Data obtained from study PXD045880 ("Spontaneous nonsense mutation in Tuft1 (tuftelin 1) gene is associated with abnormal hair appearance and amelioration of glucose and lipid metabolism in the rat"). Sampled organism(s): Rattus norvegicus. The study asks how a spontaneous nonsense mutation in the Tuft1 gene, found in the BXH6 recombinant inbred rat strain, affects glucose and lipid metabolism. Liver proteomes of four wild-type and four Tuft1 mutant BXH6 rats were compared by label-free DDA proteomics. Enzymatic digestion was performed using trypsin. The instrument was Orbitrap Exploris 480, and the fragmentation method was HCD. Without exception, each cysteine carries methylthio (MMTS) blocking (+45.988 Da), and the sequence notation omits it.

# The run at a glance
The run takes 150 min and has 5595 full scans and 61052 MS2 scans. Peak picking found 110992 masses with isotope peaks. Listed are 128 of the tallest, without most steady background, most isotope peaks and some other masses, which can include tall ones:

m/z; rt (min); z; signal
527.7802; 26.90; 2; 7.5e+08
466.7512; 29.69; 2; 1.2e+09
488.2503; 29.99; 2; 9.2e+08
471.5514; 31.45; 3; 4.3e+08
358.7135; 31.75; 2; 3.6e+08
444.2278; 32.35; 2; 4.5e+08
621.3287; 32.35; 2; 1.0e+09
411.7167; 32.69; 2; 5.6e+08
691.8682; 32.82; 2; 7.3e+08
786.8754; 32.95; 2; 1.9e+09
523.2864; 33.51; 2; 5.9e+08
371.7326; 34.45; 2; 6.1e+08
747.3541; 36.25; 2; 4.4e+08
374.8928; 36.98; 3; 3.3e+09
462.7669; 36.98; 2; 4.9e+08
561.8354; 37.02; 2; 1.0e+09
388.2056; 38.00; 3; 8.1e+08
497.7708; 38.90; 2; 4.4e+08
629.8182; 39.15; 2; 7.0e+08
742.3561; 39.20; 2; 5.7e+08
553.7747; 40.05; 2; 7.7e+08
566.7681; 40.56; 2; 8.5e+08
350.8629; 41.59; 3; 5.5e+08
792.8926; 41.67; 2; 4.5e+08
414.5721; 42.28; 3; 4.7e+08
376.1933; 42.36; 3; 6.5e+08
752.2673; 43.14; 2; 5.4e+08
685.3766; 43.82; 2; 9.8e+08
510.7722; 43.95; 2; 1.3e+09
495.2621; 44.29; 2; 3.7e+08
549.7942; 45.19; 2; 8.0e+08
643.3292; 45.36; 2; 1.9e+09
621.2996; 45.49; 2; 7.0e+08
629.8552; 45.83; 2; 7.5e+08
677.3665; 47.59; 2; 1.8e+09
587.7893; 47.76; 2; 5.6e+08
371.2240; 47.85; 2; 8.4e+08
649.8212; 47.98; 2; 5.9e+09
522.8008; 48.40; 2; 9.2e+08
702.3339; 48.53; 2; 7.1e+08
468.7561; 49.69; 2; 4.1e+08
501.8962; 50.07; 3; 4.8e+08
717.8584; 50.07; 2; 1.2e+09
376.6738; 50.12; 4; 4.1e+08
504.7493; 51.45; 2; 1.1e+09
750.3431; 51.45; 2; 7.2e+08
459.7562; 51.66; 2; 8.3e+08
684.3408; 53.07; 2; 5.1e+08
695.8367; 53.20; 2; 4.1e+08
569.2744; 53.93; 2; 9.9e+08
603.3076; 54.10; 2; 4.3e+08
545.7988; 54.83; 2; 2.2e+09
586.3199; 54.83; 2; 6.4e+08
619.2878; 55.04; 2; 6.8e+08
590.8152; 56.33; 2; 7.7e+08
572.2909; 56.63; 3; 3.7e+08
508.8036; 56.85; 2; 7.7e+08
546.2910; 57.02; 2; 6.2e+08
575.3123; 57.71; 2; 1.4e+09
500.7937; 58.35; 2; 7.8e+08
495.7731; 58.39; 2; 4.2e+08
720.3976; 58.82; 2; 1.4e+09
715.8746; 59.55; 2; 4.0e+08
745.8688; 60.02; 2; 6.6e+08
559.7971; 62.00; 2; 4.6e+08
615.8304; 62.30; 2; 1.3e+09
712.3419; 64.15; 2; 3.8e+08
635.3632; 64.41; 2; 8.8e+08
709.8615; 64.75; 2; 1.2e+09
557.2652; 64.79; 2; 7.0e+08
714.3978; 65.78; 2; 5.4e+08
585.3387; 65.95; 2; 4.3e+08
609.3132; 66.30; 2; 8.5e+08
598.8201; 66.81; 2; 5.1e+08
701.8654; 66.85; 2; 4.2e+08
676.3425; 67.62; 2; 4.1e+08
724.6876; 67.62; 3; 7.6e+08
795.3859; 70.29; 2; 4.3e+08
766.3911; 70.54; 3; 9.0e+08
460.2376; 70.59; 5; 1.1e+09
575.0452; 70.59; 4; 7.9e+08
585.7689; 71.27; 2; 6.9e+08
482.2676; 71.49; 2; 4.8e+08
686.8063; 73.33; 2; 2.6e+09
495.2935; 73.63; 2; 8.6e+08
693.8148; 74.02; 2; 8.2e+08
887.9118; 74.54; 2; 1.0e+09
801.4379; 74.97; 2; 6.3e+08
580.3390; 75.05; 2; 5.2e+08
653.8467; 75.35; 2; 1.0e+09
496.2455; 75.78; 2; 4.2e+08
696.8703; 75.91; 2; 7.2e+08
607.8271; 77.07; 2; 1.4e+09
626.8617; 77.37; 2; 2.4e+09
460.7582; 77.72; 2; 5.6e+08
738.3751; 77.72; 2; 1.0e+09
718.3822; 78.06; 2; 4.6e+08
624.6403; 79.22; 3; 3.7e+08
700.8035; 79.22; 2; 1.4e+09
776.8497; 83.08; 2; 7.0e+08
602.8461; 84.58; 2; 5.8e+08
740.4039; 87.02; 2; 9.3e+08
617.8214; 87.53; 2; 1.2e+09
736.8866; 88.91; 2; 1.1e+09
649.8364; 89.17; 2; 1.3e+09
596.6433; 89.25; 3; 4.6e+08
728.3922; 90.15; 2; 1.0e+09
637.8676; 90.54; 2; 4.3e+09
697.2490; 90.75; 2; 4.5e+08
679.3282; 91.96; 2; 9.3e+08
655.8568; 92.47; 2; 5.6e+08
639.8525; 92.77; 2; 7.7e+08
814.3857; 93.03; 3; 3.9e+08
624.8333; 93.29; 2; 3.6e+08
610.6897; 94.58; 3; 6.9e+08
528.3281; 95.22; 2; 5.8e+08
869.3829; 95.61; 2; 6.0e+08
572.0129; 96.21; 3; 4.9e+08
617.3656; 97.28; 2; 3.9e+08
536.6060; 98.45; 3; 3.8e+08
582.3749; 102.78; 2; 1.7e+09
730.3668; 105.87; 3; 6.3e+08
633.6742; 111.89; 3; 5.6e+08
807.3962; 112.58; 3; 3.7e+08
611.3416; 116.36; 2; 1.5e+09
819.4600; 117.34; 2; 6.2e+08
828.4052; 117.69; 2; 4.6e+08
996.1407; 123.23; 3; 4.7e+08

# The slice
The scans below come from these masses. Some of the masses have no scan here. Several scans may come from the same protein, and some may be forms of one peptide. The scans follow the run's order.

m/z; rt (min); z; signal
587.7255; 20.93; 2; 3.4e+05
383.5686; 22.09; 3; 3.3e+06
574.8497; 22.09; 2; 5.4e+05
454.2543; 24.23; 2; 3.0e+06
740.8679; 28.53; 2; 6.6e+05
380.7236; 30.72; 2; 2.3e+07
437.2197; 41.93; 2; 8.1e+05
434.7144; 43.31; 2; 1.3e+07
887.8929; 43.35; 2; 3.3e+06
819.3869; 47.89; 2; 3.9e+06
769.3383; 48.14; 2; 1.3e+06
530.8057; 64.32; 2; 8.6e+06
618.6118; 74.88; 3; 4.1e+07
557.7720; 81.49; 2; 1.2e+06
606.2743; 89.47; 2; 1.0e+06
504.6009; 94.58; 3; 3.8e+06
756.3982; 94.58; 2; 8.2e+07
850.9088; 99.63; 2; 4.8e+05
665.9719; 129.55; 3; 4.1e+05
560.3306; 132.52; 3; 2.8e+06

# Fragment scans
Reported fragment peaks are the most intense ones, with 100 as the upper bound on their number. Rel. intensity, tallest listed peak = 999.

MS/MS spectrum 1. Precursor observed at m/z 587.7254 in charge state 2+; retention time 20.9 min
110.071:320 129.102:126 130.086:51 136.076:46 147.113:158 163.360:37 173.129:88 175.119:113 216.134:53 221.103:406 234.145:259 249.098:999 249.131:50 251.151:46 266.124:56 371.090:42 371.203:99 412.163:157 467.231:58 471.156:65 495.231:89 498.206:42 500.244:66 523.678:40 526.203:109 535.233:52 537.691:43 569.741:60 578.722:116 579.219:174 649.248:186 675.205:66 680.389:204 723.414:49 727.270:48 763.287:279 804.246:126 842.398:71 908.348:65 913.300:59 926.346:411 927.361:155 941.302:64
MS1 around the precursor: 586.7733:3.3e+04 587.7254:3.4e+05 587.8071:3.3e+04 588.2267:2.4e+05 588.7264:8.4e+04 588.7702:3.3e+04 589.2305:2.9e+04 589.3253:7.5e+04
Assigned peaks:
147.113,y1
234.145,y2
371.203,y3
500.244,y4
649.248,y5
763.287,y6
926.346,y7
249.098,b2
412.163,b3
526.203,b4
675.205,b5
804.246,b6
941.302,b7
471.156,b7++
129.102,y1-H2O
130.086,y1-NH3
216.134,y2-H2O
908.348,y7-H2O
221.103,a2
578.722,precursor-H2O++
579.219,precursor-NH3++
110.071,imm H
136.076,imm Y
Call: (pyro)-QHYNCEHSK
ID confidence: 99%
From: Serpin H1 (Serpinh1, P29457)

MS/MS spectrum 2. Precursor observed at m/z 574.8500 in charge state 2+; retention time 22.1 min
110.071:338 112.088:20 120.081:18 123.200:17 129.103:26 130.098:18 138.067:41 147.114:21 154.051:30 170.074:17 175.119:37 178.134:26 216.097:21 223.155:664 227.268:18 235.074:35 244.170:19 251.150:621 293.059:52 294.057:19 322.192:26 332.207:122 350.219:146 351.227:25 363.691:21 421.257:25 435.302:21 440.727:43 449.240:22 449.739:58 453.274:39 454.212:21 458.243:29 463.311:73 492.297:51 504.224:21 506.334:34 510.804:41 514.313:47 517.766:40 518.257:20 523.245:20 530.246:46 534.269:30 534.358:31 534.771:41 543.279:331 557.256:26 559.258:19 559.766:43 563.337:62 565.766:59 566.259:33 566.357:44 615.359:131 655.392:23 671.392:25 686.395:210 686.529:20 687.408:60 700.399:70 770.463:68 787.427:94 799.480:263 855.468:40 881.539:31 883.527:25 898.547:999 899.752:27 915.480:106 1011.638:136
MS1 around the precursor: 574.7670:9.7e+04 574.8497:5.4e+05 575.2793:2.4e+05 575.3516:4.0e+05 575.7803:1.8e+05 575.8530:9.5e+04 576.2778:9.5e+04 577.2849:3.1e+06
Assigned peaks:
147.114,y1
244.170,y2
514.313,y5
615.359,y6
686.395,y7
799.480,y8
898.547,y9
1011.638,y10
251.150,b2
350.219,b3
463.311,b4
453.274,b9++
129.103,y1-H2O
332.207,b3-H2O
223.155,a2
216.097,internal TGG
110.071,imm H
112.088,imm R-NH3
Call: HIVIATGGRPK
ID confidence: 99%
From: Thioredoxin reductase 2, mitochondrial (Txnrd2, Q9Z0J5)
Probable second peptide in the scan: SM(ox)QSHAAVFR (2+, m/z 575.28): y1 175.119, b2 235.074, y3 421.257, y4 492.297, y5 563.337, y7 787.427, y8 915.480

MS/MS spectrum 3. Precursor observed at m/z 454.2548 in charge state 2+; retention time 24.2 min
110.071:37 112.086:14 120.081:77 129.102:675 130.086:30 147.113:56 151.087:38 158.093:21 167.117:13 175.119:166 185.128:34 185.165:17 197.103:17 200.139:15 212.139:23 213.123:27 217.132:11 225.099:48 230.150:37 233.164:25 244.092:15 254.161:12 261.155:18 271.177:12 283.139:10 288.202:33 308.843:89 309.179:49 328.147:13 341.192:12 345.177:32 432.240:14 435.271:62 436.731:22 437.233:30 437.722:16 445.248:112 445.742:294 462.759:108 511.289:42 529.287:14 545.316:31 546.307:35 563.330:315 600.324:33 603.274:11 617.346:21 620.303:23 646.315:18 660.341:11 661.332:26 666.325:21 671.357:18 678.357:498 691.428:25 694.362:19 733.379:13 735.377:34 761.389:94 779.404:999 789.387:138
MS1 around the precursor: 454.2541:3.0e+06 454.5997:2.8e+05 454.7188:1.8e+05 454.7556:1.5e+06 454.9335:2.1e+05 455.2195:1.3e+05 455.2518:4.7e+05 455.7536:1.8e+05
Assigned peaks:
175.119,y1
288.202,y2
435.271,y3
563.330,y4
678.357,y5
779.404,y6
230.150,b2
345.177,b3
620.303,b5
158.093,y1-NH3
271.177,y2-NH3
545.316,y4-H2O
546.307,y4-NH3
660.341,y5-H2O
661.332,y5-NH3
761.389,y6-H2O
212.139,b2-H2O
213.123,b2-NH3
328.147,b3-NH3
603.274,b5-NH3
445.248,precursor-H2O++
445.742,precursor-NH3++
244.092,internal DQ
112.086,imm R-NH3
120.081,imm F
Call: KTDQFLR
ID confidence: 99%
From: Ubiquinone biosynthesis protein COQ9, mitochondrial (Coq9, Q68FT1)

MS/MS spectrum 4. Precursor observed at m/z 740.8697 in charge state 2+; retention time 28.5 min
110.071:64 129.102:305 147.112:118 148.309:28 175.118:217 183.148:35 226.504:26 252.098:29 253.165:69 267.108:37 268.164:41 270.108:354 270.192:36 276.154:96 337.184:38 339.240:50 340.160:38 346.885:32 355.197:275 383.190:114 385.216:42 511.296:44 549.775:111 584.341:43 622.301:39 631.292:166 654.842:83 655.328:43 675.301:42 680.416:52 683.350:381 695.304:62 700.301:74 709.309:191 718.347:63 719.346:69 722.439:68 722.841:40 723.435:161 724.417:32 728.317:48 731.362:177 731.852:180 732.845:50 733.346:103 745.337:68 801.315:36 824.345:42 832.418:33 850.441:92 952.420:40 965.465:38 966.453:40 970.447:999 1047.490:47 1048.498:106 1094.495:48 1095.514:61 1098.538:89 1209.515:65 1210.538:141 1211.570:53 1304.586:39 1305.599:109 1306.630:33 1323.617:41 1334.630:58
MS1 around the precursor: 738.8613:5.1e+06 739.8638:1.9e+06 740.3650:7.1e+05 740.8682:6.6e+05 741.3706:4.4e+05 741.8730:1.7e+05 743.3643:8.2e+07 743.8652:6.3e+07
Assigned peaks:
147.112,y1
276.154,y2
631.292,y5
745.337,y6
970.447,y8
1098.538,y9
549.775,y9++
654.842,y11++
683.350,y12++
270.108,b3
383.190,b4
850.441,b8
1334.630,b12
129.102,y1-H2O
728.317,y6-NH3
952.420,y8-H2O
252.098,b3-H2O
832.418,b8-H2O
355.197,a4
1306.630,a12
731.852,precursor-H2O++
268.164,internal GPL
339.240,internal PLK
340.160,internal PQN
695.304,internal PQNPEE
Call: DGPLKPQNPEEEK
ID confidence: 99%
From: Zinc transporter SLC39A7 (Slc39a7, Q6MGB4)

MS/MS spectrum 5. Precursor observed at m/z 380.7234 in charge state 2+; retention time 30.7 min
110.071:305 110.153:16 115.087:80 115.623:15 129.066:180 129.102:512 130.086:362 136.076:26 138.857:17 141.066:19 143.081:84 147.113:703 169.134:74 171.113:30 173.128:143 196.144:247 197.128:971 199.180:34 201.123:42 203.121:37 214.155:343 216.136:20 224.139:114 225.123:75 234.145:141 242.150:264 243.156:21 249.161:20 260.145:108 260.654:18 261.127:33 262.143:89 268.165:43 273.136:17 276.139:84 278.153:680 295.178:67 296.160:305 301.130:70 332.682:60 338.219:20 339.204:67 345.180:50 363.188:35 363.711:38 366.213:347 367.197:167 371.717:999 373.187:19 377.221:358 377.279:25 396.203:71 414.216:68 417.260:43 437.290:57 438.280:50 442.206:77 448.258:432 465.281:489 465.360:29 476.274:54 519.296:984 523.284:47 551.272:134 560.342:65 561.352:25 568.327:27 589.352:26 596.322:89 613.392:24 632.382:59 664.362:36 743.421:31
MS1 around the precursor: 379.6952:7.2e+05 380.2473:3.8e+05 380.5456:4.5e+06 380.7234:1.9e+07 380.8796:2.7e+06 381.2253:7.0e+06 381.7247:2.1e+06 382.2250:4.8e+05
Assigned peaks:
147.113,y1
278.153,y2
377.221,y3
448.258,y4
519.296,y5
632.382,y6
242.150,b2
129.102,y1-H2O
130.086,y1-NH3
261.127,y2-NH3
224.139,b2-H2O
225.123,b2-NH3
295.178,b3-H2O
296.160,b3-NH3
366.213,b4-H2O
367.197,b4-NH3
465.281,b5-H2O
596.322,b6-H2O
214.155,a2
371.717,precursor-H2O++
115.087,internal AA-CO
143.081,internal AA
171.113,internal AV
243.156,b2 iso1
Call: QIAAVMK
ID confidence: 99%
From: Aspartate aminotransferase, cytoplasmic (Got1, P13221)

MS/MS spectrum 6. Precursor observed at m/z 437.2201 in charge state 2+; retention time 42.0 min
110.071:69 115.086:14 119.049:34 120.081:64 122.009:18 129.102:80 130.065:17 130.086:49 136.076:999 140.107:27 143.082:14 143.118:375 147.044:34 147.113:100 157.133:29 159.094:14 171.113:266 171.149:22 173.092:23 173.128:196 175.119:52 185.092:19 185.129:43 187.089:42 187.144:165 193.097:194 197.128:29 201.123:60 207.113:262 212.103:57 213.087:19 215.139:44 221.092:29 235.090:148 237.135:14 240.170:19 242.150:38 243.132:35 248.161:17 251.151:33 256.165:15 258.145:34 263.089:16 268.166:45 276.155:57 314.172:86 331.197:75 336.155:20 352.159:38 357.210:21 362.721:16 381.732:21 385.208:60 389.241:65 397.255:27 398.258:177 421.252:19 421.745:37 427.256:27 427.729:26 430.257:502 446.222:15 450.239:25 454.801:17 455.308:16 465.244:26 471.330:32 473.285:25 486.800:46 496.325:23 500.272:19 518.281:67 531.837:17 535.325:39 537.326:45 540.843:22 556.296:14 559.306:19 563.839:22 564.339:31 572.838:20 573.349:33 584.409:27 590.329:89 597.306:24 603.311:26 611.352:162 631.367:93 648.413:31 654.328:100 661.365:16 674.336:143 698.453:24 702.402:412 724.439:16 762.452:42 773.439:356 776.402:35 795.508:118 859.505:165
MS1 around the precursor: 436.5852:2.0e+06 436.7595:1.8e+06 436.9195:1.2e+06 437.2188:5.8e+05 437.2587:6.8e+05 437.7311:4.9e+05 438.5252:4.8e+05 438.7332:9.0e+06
Assigned peaks:
147.113,y1
397.255,y3
496.325,y4
611.352,y5
724.439,y6
362.721,y6++
263.089,b2
129.102,y1-H2O
130.086,y1-NH3
122.009,a1
110.071,imm H
Call: CIDVHLK
ID confidence: 90%
From: Desmoplakin (Dsp, F1LMV6)

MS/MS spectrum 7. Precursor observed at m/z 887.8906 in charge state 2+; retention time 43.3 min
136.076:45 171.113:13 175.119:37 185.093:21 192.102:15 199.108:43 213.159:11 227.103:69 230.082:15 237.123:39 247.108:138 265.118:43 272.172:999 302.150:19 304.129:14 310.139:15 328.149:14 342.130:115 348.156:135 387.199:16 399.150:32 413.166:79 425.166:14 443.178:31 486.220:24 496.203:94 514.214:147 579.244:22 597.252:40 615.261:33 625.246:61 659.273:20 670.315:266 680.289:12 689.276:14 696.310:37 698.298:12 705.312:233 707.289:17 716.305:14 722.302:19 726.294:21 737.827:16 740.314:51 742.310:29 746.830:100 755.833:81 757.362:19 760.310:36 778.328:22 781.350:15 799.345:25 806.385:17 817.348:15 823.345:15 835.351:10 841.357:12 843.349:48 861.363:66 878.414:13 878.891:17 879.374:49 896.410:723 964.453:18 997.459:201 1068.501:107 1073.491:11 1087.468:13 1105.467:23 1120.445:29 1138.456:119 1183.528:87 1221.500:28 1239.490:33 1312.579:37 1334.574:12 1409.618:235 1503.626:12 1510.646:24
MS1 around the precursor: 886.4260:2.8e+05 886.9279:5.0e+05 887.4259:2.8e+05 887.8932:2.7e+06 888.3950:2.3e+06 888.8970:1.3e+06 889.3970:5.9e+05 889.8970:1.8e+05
Assigned peaks:
175.119,y1
272.172,y2
387.199,y3
670.315,y6
896.410,y8
997.459,y9
1068.501,y10
1183.528,y11
1312.579,y12
1409.618,y13
705.312,y13++
755.833,y14++
265.118,b2
707.289,b6
778.328,b7
879.374,b8
1105.467,b10
1503.626,b14
781.350,y7-H2O
696.310,y13-H2O++
746.830,y14-H2O++
247.108,b2-H2O
348.156,b3-H2O
689.276,b6-H2O
760.310,b7-H2O
861.363,b8-H2O
1087.468,b10-H2O
237.123,a2
878.891,precursor-H2O++
171.113,internal TP-CO
199.108,internal TP
227.103,internal PE
310.139,internal TPE-H2O
328.149,internal TPE
342.130,internal PED
399.150,internal PGED
413.166,internal PEDA
443.178,internal TPED
496.203,internal PGEDP
514.214,internal PEDAT
625.246,internal PEPGED
136.076,imm Y
Call: YTTPEDATPEPGEDPR
ID confidence: 99%
From: Guanine nucleotide-binding protein G(s) subunit alpha isoforms short (Gnas, P63095)

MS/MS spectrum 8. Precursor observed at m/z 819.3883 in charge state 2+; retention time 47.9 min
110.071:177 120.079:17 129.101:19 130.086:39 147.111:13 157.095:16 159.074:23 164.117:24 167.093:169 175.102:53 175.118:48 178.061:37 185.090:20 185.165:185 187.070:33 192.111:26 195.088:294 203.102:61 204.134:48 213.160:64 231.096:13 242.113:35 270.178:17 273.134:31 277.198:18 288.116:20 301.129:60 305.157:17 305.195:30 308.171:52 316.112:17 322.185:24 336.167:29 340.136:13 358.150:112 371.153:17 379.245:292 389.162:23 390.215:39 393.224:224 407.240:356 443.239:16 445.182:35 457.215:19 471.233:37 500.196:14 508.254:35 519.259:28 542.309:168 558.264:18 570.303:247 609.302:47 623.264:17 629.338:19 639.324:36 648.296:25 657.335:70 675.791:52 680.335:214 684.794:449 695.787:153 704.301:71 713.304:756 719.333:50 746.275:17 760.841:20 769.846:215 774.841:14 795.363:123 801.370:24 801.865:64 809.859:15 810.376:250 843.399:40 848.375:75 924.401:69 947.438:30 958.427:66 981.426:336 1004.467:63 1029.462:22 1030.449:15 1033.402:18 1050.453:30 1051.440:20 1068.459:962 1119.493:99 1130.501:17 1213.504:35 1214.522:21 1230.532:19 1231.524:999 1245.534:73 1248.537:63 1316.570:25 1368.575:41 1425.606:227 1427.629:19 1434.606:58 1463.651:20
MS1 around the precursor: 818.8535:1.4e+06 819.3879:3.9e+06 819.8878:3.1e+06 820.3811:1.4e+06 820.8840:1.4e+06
Assigned peaks:
175.118,y1
322.185,y2
393.224,y3
508.254,y4
609.302,y5
680.335,y6
795.363,y7
924.401,y8
981.426,y9
1068.459,y10
1231.524,y11
1368.575,y12
684.794,y12++
1425.606,y13
713.304,y13++
769.846,y14++
213.160,b2
270.178,b3
407.240,b4
570.303,b5
657.335,b6
843.399,b8
958.427,b9
1029.462,b10
1130.501,b11
1245.534,b12
1316.570,b13
1463.651,b14
305.157,y2-NH3
1050.453,y10-H2O
1051.440,y10-NH3
1213.504,y11-H2O
675.791,y12-H2O++
704.301,y13-H2O++
760.841,y14-H2O++
639.324,b6-H2O
185.165,a2
379.245,a4
542.309,a5
629.338,a6
810.376,precursor-H2O++
167.093,internal GH-CO
187.070,internal GE
195.088,internal GH
273.134,internal HY-CO
288.116,internal DAT
301.129,internal HY
308.171,internal IGH
316.112,internal EDA
358.150,internal GHY
445.182,internal GHYS
471.233,internal IGHY
110.071,imm H
120.079,imm F
Call: VIGHYSGEDATDAFR
ID confidence: 99%
From: Acyl-CoA 6-desaturase (Fads2, Q9Z122)

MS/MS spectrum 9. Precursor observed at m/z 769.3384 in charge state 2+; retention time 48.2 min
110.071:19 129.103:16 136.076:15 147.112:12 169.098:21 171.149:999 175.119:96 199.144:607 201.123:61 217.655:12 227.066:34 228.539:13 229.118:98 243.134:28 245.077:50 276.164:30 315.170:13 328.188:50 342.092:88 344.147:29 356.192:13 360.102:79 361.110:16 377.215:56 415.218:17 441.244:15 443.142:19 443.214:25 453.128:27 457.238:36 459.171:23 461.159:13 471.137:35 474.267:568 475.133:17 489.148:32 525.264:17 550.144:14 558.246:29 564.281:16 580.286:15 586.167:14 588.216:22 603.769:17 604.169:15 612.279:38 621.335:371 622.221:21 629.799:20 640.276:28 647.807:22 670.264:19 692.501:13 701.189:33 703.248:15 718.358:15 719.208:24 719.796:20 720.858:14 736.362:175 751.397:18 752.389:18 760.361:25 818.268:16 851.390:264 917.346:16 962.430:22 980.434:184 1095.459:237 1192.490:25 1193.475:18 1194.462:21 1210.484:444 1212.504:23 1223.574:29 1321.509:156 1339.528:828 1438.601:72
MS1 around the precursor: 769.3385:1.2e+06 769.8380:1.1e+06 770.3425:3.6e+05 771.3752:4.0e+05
Assigned peaks:
175.119,y1
276.164,y2
377.215,y3
474.267,y4
621.335,y5
736.362,y6
851.390,y7
980.434,y8
1095.459,y9
1210.484,y10
1339.528,y11
670.264,y11++
1438.601,y12
719.796,y12++
199.144,b2
328.188,b3
443.214,b4
558.246,b5
917.346,b8
457.238,y4-NH3
718.358,y6-H2O
962.430,y8-H2O
1192.490,y10-H2O
1321.509,y11-H2O
171.149,a2
415.218,a4
201.123,internal VE-CO
227.066,internal ED-H2O
229.118,internal VE
245.077,internal ED
342.092,internal EDD-H2O
344.147,internal VED
360.102,internal EDD
459.171,internal VEDD
475.133,internal DDED
489.148,internal EDDE
Call: VVEDDEDDFPTTR
ID confidence: 99%
From: Ceramide transfer protein (Cert1, D4ACN6)

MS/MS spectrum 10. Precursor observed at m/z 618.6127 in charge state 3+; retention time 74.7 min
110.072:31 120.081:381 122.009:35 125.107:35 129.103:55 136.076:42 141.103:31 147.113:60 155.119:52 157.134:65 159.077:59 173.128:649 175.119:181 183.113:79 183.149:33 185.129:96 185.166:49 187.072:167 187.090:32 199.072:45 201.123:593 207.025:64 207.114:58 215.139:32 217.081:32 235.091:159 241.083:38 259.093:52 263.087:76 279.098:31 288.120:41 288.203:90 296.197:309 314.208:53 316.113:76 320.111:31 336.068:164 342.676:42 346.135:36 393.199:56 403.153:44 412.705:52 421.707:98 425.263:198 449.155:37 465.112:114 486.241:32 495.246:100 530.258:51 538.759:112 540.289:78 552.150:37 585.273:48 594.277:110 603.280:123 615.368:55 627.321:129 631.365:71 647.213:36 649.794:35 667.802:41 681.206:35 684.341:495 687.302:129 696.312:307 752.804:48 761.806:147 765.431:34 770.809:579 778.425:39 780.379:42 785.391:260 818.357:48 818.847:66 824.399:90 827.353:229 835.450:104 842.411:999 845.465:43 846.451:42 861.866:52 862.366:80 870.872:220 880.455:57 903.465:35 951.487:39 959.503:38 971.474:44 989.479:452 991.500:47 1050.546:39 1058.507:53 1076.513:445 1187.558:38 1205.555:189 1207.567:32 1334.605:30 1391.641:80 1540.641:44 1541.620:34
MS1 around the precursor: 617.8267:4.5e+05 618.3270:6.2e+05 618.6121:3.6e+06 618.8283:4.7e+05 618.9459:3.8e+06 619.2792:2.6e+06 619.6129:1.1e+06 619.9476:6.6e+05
Assigned peaks:
175.119,y1
288.203,y2
425.263,y3
540.289,y4
627.321,y5
684.341,y6
342.676,y6++
785.391,y7
393.199,y7++
842.411,y8
421.707,y8++
989.479,y9
495.246,y9++
1076.513,y10
538.759,y10++
1205.555,y11
603.280,y11++
1334.605,y12
667.802,y12++
696.312,y13++
770.809,y14++
827.353,y15++
870.872,y16++
201.123,b2
314.208,b3
824.399,y8-H2O
412.705,y8-H2O++
971.474,y9-H2O
486.241,y9-H2O++
1058.507,y10-H2O
594.277,y11-H2O++
687.302,y13-H2O++
761.806,y14-H2O++
818.847,y15-NH3++
861.866,y16-H2O++
183.113,b2-H2O
296.197,b3-H2O
173.128,a2
159.077,internal GT
187.072,internal GE
199.072,internal ES-H2O
207.025,internal CG
217.081,internal ES
235.091,internal LC-CO
241.083,internal EE-H2O
259.093,internal EE
263.087,internal LC
316.113,internal GEE
320.111,internal LCG
336.068,internal CGE
449.155,internal LCGE
465.112,internal CGEE
110.072,imm H
120.081,imm F
862.366,y16-H2O++ iso1
Call: LSLCGEESFGTGSDHIR
ID confidence: 99%
From: Phosphoglucomutase-1 (Pgm1, P38652)

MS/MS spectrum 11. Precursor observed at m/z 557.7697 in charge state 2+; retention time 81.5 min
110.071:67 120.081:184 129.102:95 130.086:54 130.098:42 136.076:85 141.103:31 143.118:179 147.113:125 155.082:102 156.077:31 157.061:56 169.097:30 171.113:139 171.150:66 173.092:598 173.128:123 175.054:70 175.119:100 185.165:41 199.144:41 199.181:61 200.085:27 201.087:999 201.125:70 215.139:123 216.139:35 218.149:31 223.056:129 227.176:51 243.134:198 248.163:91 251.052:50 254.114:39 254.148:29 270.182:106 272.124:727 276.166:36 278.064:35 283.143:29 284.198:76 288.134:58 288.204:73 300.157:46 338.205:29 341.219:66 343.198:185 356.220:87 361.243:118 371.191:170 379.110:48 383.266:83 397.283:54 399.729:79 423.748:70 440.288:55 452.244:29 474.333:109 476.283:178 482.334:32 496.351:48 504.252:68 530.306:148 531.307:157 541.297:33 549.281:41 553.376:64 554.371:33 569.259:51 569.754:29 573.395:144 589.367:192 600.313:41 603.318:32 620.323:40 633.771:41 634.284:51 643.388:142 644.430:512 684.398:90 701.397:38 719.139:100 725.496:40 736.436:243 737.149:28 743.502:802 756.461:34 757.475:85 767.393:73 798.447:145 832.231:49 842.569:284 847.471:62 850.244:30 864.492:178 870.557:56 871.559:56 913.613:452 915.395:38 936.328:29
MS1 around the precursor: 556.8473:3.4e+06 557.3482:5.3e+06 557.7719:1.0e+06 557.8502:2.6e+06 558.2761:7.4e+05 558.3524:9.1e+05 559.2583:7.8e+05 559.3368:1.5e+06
Assigned peaks:
175.119,y1
276.166,y2
476.283,y4
589.367,y5
736.436,y6
864.492,y7
251.052,b2
379.110,b3
847.471,y7-NH3
423.748,y7-H2O++
223.056,a2
120.081,imm F
Call: TCQFLSITR
ID confidence: 90%
From: Required for meiotic nuclear division 1 homolog (Rmnd1, E9PU34)
Probable second peptide in the scan: AEAVVAVLLTK (2+, m/z 557.35): y1 147.113, b2 201.087, y2 248.163, b3 272.124, y3 361.243, b4 371.191, b6 541.297, y5 573.395, y6 644.430, y7 743.502, y8 842.569, y9 913.613

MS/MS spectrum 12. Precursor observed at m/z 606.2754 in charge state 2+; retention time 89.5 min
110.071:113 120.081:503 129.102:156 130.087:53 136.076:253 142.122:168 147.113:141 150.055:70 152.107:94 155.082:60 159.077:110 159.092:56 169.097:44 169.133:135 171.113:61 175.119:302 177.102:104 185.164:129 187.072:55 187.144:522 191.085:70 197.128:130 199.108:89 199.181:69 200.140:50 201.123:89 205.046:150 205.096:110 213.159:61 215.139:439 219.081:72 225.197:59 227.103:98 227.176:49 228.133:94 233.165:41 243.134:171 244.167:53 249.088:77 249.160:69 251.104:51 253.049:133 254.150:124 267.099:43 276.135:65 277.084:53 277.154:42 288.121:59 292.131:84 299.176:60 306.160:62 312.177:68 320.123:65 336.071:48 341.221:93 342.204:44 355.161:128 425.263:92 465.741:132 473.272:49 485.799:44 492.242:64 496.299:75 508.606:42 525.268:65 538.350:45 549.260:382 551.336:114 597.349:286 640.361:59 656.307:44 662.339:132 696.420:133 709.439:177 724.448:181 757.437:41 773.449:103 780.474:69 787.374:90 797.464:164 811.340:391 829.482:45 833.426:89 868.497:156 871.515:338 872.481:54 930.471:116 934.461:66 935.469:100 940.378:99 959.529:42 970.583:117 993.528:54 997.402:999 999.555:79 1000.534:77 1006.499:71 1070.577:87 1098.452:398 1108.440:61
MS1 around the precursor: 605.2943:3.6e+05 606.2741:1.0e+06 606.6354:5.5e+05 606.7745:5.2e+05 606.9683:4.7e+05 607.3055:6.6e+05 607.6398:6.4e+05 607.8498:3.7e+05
Assigned peaks:
175.119,y1
306.160,y2
492.242,y3
549.260,y4
662.339,y5
811.340,y6
940.378,y7
997.402,y8
1098.452,y9
215.139,b2
197.128,b2-H2O
254.150,b3-H2O
187.144,a2
244.167,a3
288.121,internal TGE
159.092,imm W
Call: LTGECLGWMR
ID confidence: 99%
From: Desmoplakin (Dsp, F1LMV6)

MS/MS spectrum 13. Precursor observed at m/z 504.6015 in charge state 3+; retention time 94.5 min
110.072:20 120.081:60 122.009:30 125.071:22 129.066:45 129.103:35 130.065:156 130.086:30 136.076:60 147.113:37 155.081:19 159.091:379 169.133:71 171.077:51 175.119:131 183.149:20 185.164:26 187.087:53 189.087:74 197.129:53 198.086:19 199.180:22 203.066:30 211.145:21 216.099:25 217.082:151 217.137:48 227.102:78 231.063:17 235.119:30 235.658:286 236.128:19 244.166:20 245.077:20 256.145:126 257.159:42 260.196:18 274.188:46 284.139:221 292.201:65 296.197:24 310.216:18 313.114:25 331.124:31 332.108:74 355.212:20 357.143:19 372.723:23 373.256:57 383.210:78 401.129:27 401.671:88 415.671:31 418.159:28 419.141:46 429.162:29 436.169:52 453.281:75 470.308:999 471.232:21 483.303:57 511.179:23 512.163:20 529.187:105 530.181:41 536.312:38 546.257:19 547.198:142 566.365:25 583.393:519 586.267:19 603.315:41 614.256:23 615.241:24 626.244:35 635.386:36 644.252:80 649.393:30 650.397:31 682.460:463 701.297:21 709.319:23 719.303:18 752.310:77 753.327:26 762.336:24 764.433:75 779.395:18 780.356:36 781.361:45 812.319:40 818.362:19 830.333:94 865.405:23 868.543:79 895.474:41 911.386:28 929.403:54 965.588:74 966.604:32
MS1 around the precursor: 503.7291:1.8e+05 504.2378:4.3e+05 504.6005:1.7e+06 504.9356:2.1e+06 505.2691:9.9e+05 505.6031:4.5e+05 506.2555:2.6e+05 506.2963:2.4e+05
Assigned peaks:
175.119,y1
274.188,y2
373.256,y3
470.308,y4
235.658,y4++
583.393,y5
292.201,y5++
682.460,y6
868.543,y7
965.588,y8
483.303,y8++
217.082,b2
332.108,b3
419.141,b4
547.198,b5
644.252,b6
830.333,b7
929.403,b8
257.159,y2-NH3
453.281,y4-NH3
566.365,y5-NH3
401.129,b4-H2O
529.187,b5-H2O
626.244,b6-H2O
812.319,b7-H2O
911.386,b8-H2O
189.087,a2
169.133,internal PV-CO
183.149,internal LP-CO
197.129,internal PV
198.086,internal SQ-H2O
203.066,internal DS
211.145,internal LP
216.099,internal SQ
231.063,internal DD
256.145,internal PW-CO
284.139,internal PW
296.197,internal PVV
313.114,internal DSQ-H2O
331.124,internal DSQ
383.210,internal PWV
159.091,imm W
Call: TDDSQPWVLPVVR
ID confidence: 99%
From: Aspartate aminotransferase, cytoplasmic (Got1, P13221)

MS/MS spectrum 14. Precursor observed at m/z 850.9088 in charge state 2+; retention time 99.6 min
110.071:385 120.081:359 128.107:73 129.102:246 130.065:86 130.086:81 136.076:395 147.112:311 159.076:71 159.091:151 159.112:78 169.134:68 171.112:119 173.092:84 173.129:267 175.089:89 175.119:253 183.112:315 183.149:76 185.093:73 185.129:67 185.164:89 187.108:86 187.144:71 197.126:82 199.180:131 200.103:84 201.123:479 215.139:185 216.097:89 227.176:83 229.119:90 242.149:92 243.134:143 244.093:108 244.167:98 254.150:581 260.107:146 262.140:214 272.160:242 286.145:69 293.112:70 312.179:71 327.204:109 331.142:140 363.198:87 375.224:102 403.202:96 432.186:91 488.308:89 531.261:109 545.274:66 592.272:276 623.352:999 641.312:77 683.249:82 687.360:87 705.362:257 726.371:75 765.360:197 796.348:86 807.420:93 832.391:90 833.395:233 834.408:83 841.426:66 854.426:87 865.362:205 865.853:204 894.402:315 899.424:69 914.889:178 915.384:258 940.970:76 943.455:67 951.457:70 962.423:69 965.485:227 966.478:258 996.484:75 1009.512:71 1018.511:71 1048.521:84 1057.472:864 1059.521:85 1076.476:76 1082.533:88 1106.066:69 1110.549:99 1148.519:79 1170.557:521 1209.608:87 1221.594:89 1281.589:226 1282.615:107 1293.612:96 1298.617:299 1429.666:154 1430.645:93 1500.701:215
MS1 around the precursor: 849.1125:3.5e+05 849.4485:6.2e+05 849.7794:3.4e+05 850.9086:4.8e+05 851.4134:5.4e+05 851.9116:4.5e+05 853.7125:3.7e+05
Assigned peaks:
147.112,y1
262.140,y2
375.224,y3
488.308,y4
765.360,y6
894.402,y7
1057.472,y8
1170.557,y9
1298.617,y10
1429.666,y11
1500.701,y12
201.123,b2
272.160,b3
403.202,b4
531.261,b5
807.420,b7
129.102,y1-H2O
130.086,y1-NH3
1281.589,y10-NH3
183.112,b2-H2O
254.150,b3-H2O
173.129,a2
244.167,a3
331.142,internal AMQ
136.076,imm Y
Call: VTAMQLYECQLIDK
ID confidence: 99%
From: Desmoplakin (Dsp, F1LMV6)

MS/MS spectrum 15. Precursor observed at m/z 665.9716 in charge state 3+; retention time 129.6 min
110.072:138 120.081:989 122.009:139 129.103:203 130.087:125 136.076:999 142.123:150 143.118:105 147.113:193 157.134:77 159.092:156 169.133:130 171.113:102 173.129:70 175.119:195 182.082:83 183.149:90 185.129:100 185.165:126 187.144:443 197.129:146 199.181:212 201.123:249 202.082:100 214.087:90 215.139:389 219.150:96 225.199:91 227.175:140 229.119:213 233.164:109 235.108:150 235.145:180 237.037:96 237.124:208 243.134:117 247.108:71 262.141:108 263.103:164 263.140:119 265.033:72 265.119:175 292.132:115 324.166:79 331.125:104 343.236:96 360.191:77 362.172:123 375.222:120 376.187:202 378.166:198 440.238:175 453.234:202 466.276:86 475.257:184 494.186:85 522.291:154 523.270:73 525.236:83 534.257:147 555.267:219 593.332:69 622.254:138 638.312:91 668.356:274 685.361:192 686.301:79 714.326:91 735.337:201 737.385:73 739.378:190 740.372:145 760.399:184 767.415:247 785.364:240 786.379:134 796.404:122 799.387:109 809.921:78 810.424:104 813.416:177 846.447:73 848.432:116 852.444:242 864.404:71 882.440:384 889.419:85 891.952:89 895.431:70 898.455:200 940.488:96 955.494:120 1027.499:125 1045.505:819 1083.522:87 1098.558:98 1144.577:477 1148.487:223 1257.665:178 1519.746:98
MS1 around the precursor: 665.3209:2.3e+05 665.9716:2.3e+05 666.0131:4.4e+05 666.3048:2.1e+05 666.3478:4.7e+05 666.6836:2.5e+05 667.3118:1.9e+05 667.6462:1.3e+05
Assigned peaks:
147.113,y1
262.141,y2
375.222,y3
522.291,y4
685.361,y5
813.416,y6
1148.487,y9
202.082,b2
331.125,b3
494.186,b4
622.254,b5
735.337,b6
848.432,b7
129.103,y1-H2O
130.087,y1-NH3
796.404,y6-NH3
376.187,internal FLD
534.257,internal EYQL
120.081,imm F
136.076,imm Y
Call: SNEYQLIDCAQYFLDK
ID confidence: 99%
From: Guanine nucleotide-binding protein G(s) subunit alpha isoforms short (Gnas, P63095)
Probable second peptide in the scan: ITYVDFLVYDVLDQHR (3+, m/z 666.01): y1 175.119, b2 215.139, y3 440.238, y4 555.267, y6 767.415, y7 882.440, y8 1045.505, y9 1144.577, y10 1257.665

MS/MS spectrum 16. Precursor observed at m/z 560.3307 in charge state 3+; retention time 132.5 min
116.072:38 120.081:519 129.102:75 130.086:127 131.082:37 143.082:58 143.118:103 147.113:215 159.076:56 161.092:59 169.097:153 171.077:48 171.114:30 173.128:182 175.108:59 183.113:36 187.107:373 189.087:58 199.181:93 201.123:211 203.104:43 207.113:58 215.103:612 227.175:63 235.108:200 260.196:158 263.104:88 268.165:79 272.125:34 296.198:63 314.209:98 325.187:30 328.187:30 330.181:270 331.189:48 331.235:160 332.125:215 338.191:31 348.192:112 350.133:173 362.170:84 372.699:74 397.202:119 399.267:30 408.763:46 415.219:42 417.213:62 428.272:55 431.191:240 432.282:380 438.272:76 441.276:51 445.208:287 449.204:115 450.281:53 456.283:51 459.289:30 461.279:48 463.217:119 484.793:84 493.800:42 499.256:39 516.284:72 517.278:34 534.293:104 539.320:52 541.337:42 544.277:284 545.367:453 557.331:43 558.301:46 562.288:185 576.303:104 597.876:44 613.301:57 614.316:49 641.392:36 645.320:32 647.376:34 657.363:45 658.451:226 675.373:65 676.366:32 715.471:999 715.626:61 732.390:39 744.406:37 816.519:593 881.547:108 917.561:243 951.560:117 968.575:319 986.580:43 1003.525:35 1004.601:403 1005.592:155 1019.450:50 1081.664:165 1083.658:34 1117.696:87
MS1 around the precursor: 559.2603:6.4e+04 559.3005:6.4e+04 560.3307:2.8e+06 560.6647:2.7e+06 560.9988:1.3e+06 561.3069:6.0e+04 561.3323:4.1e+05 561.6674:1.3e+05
Assigned peaks:
147.113,y1
260.196,y2
331.235,y3
432.282,y4
545.367,y5
658.451,y6
715.471,y7
816.519,y8
408.763,y8++
917.561,y9
459.289,y9++
1004.601,y10
1117.696,y11
215.103,b2
362.170,b3
449.204,b4
562.288,b5
675.373,b6
129.102,y1-H2O
130.086,y1-NH3
314.209,y3-NH3
450.281,y9-H2O++
986.580,y10-H2O
493.800,y10-H2O++
431.191,b4-H2O
544.277,b5-H2O
657.363,b6-H2O
187.107,a2
534.293,a5
647.376,a6
131.082,internal TG-CO
143.118,internal GL-CO
159.076,internal TG
161.092,internal ST-CO
171.077,internal ST-H2O
171.114,internal GL
173.128,internal SI-CO
175.108,internal TT-CO
183.113,internal SI-H2O
189.087,internal ST
199.181,internal IL-CO
201.123,internal SI
203.104,internal TT
207.113,internal FS-CO
227.175,internal IL
235.108,internal FS
263.104,internal DF
330.181,internal FSI-H2O
332.125,internal DFS-H2O
348.192,internal FSI
350.133,internal DFS
461.279,internal FSIL
463.217,internal DFSI
120.081,imm F
Call: VDFSILSTTGLLTALK
ID confidence: 99%
From: UDP-glucuronosyltransferase 2B1 (Ugt2b1, P09875)

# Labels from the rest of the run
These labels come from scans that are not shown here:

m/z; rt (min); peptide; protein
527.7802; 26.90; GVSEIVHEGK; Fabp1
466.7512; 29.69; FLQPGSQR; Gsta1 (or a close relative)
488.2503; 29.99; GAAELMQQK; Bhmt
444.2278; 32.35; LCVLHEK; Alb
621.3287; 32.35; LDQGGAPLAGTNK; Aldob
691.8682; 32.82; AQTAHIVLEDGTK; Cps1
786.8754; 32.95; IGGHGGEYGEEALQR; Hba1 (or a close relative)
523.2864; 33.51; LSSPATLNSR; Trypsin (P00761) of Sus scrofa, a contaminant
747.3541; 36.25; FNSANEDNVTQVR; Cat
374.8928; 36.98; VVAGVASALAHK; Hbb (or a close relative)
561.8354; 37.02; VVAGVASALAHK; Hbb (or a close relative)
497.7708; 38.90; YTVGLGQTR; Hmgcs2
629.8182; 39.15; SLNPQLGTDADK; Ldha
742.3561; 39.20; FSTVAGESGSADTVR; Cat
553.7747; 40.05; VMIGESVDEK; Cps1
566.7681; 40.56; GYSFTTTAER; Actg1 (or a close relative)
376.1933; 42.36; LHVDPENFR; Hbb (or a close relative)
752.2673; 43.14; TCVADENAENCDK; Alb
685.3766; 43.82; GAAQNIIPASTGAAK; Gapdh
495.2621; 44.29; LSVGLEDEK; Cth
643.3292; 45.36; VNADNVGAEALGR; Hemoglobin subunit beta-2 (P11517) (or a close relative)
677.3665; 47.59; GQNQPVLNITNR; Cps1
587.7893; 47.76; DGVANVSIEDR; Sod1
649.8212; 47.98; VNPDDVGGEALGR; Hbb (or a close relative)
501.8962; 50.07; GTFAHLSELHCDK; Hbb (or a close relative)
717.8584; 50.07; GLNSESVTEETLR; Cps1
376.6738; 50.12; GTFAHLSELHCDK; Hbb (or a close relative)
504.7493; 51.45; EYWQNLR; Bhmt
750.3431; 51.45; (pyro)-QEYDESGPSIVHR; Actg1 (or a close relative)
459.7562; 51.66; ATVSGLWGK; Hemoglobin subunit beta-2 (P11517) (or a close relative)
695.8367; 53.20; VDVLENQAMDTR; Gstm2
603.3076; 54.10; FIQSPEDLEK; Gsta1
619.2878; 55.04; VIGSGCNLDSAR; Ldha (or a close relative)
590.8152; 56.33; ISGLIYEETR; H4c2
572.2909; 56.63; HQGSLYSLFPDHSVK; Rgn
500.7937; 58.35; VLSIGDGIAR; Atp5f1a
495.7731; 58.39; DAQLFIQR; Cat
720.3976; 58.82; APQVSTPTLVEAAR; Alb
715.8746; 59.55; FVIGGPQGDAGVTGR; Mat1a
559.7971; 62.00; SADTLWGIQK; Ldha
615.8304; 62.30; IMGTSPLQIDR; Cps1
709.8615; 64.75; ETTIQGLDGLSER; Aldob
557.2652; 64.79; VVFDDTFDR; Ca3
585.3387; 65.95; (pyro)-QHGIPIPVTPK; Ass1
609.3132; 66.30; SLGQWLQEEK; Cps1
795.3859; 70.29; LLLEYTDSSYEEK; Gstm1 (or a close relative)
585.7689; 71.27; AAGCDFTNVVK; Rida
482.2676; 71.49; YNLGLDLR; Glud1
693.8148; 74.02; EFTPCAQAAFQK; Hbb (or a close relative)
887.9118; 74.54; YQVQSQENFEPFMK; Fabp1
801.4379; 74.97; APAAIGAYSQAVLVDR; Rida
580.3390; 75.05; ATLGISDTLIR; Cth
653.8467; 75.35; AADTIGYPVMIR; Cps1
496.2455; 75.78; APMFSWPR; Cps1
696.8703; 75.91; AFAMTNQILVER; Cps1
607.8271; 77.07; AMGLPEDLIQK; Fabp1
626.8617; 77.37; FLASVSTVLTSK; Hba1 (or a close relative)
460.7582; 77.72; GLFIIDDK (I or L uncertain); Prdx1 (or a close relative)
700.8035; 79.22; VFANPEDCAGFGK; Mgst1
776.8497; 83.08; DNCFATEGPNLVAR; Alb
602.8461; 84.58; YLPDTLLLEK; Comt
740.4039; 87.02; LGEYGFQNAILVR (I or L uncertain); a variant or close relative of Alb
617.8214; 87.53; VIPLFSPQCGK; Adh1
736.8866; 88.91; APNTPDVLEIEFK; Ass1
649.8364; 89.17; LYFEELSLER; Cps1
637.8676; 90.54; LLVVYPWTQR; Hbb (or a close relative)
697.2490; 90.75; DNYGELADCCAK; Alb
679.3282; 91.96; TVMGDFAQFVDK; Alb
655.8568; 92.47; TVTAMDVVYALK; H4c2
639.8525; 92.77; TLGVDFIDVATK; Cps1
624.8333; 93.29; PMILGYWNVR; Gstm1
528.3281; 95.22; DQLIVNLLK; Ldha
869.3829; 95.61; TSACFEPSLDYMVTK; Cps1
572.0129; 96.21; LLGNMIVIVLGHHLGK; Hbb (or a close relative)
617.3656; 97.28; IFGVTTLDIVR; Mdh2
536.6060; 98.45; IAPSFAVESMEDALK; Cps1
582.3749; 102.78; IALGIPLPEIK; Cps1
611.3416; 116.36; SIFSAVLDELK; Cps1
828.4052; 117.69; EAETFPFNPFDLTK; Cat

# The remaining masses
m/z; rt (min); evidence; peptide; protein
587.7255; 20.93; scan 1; (pyro)-QHYNCEHSK; Serpinh1
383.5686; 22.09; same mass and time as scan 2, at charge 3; HIVIATGGRPK; Txnrd2
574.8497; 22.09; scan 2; HIVIATGGRPK; Txnrd2
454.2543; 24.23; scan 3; KTDQFLR; Coq9
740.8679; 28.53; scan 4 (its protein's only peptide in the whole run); DGPLKPQNPEEEK; Slc39a7 (rests on one peptide)
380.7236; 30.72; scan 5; QIAAVMK; Got1
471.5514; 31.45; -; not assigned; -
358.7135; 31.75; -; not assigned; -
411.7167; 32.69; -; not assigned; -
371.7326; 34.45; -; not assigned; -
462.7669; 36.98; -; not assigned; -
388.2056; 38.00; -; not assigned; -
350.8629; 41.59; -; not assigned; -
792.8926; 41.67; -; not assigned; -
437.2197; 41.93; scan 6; CIDVHLK; Dsp
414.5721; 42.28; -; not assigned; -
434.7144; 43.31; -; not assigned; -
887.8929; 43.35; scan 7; YTTPEDATPEPGEDPR; Gnas
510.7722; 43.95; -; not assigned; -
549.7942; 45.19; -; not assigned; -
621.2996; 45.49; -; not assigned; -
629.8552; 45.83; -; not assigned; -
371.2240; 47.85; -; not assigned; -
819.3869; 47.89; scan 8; VIGHYSGEDATDAFR; Fads2
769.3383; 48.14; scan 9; VVEDDEDDFPTTR; Cert1
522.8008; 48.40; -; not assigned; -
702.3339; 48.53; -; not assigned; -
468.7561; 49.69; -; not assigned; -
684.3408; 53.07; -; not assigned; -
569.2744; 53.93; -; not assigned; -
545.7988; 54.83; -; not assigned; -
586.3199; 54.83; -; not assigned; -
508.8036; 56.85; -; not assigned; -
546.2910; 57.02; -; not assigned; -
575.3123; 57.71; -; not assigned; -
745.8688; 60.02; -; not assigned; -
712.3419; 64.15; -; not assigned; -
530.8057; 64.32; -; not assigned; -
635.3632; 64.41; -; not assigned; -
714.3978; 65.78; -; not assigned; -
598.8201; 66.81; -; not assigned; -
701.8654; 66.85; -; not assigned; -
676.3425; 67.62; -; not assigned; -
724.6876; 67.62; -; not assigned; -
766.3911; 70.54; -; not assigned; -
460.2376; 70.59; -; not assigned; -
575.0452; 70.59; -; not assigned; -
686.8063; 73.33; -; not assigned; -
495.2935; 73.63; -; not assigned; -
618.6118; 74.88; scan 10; LSLCGEESFGTGSDHIR; Pgm1
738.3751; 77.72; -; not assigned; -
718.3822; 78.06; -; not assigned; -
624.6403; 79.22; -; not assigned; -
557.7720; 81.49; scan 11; TCQFLSITR; Rmnd1
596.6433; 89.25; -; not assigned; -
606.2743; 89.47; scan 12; LTGECLGWMR; Dsp
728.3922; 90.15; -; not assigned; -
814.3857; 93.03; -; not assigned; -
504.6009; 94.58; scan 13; TDDSQPWVLPVVR; Got1
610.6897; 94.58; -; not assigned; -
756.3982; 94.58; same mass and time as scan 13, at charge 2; TDDSQPWVLPVVR; Got1
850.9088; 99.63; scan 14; VTAMQLYECQLIDK; Dsp
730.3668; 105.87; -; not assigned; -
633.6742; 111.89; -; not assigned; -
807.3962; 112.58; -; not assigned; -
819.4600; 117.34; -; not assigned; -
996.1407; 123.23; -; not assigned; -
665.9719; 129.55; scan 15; SNEYQLIDCAQYFLDK; Gnas
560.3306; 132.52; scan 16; VDFSILSTTGLLTALK; Ugt2b1

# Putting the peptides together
- Scans 5 and 13: 2 peptides of Aspartate aminotransferase, cytoplasmic (Got1, P13221). These scans cover residues 43-55 and 208-214 of its 413 residues.
- Scans 6, 12 and 14: 3 peptides of Desmoplakin (Dsp, F1LMV6). These scans cover residues 194-203, 374-380 and 1982-1995 of its 2877 residues.
- Scans 7 and 15: 2 peptides of Guanine nucleotide-binding protein G(s) subunit alpha isoforms short (Gnas, P63095). These scans cover residues 166-181 and 318-333 of its 394 residues.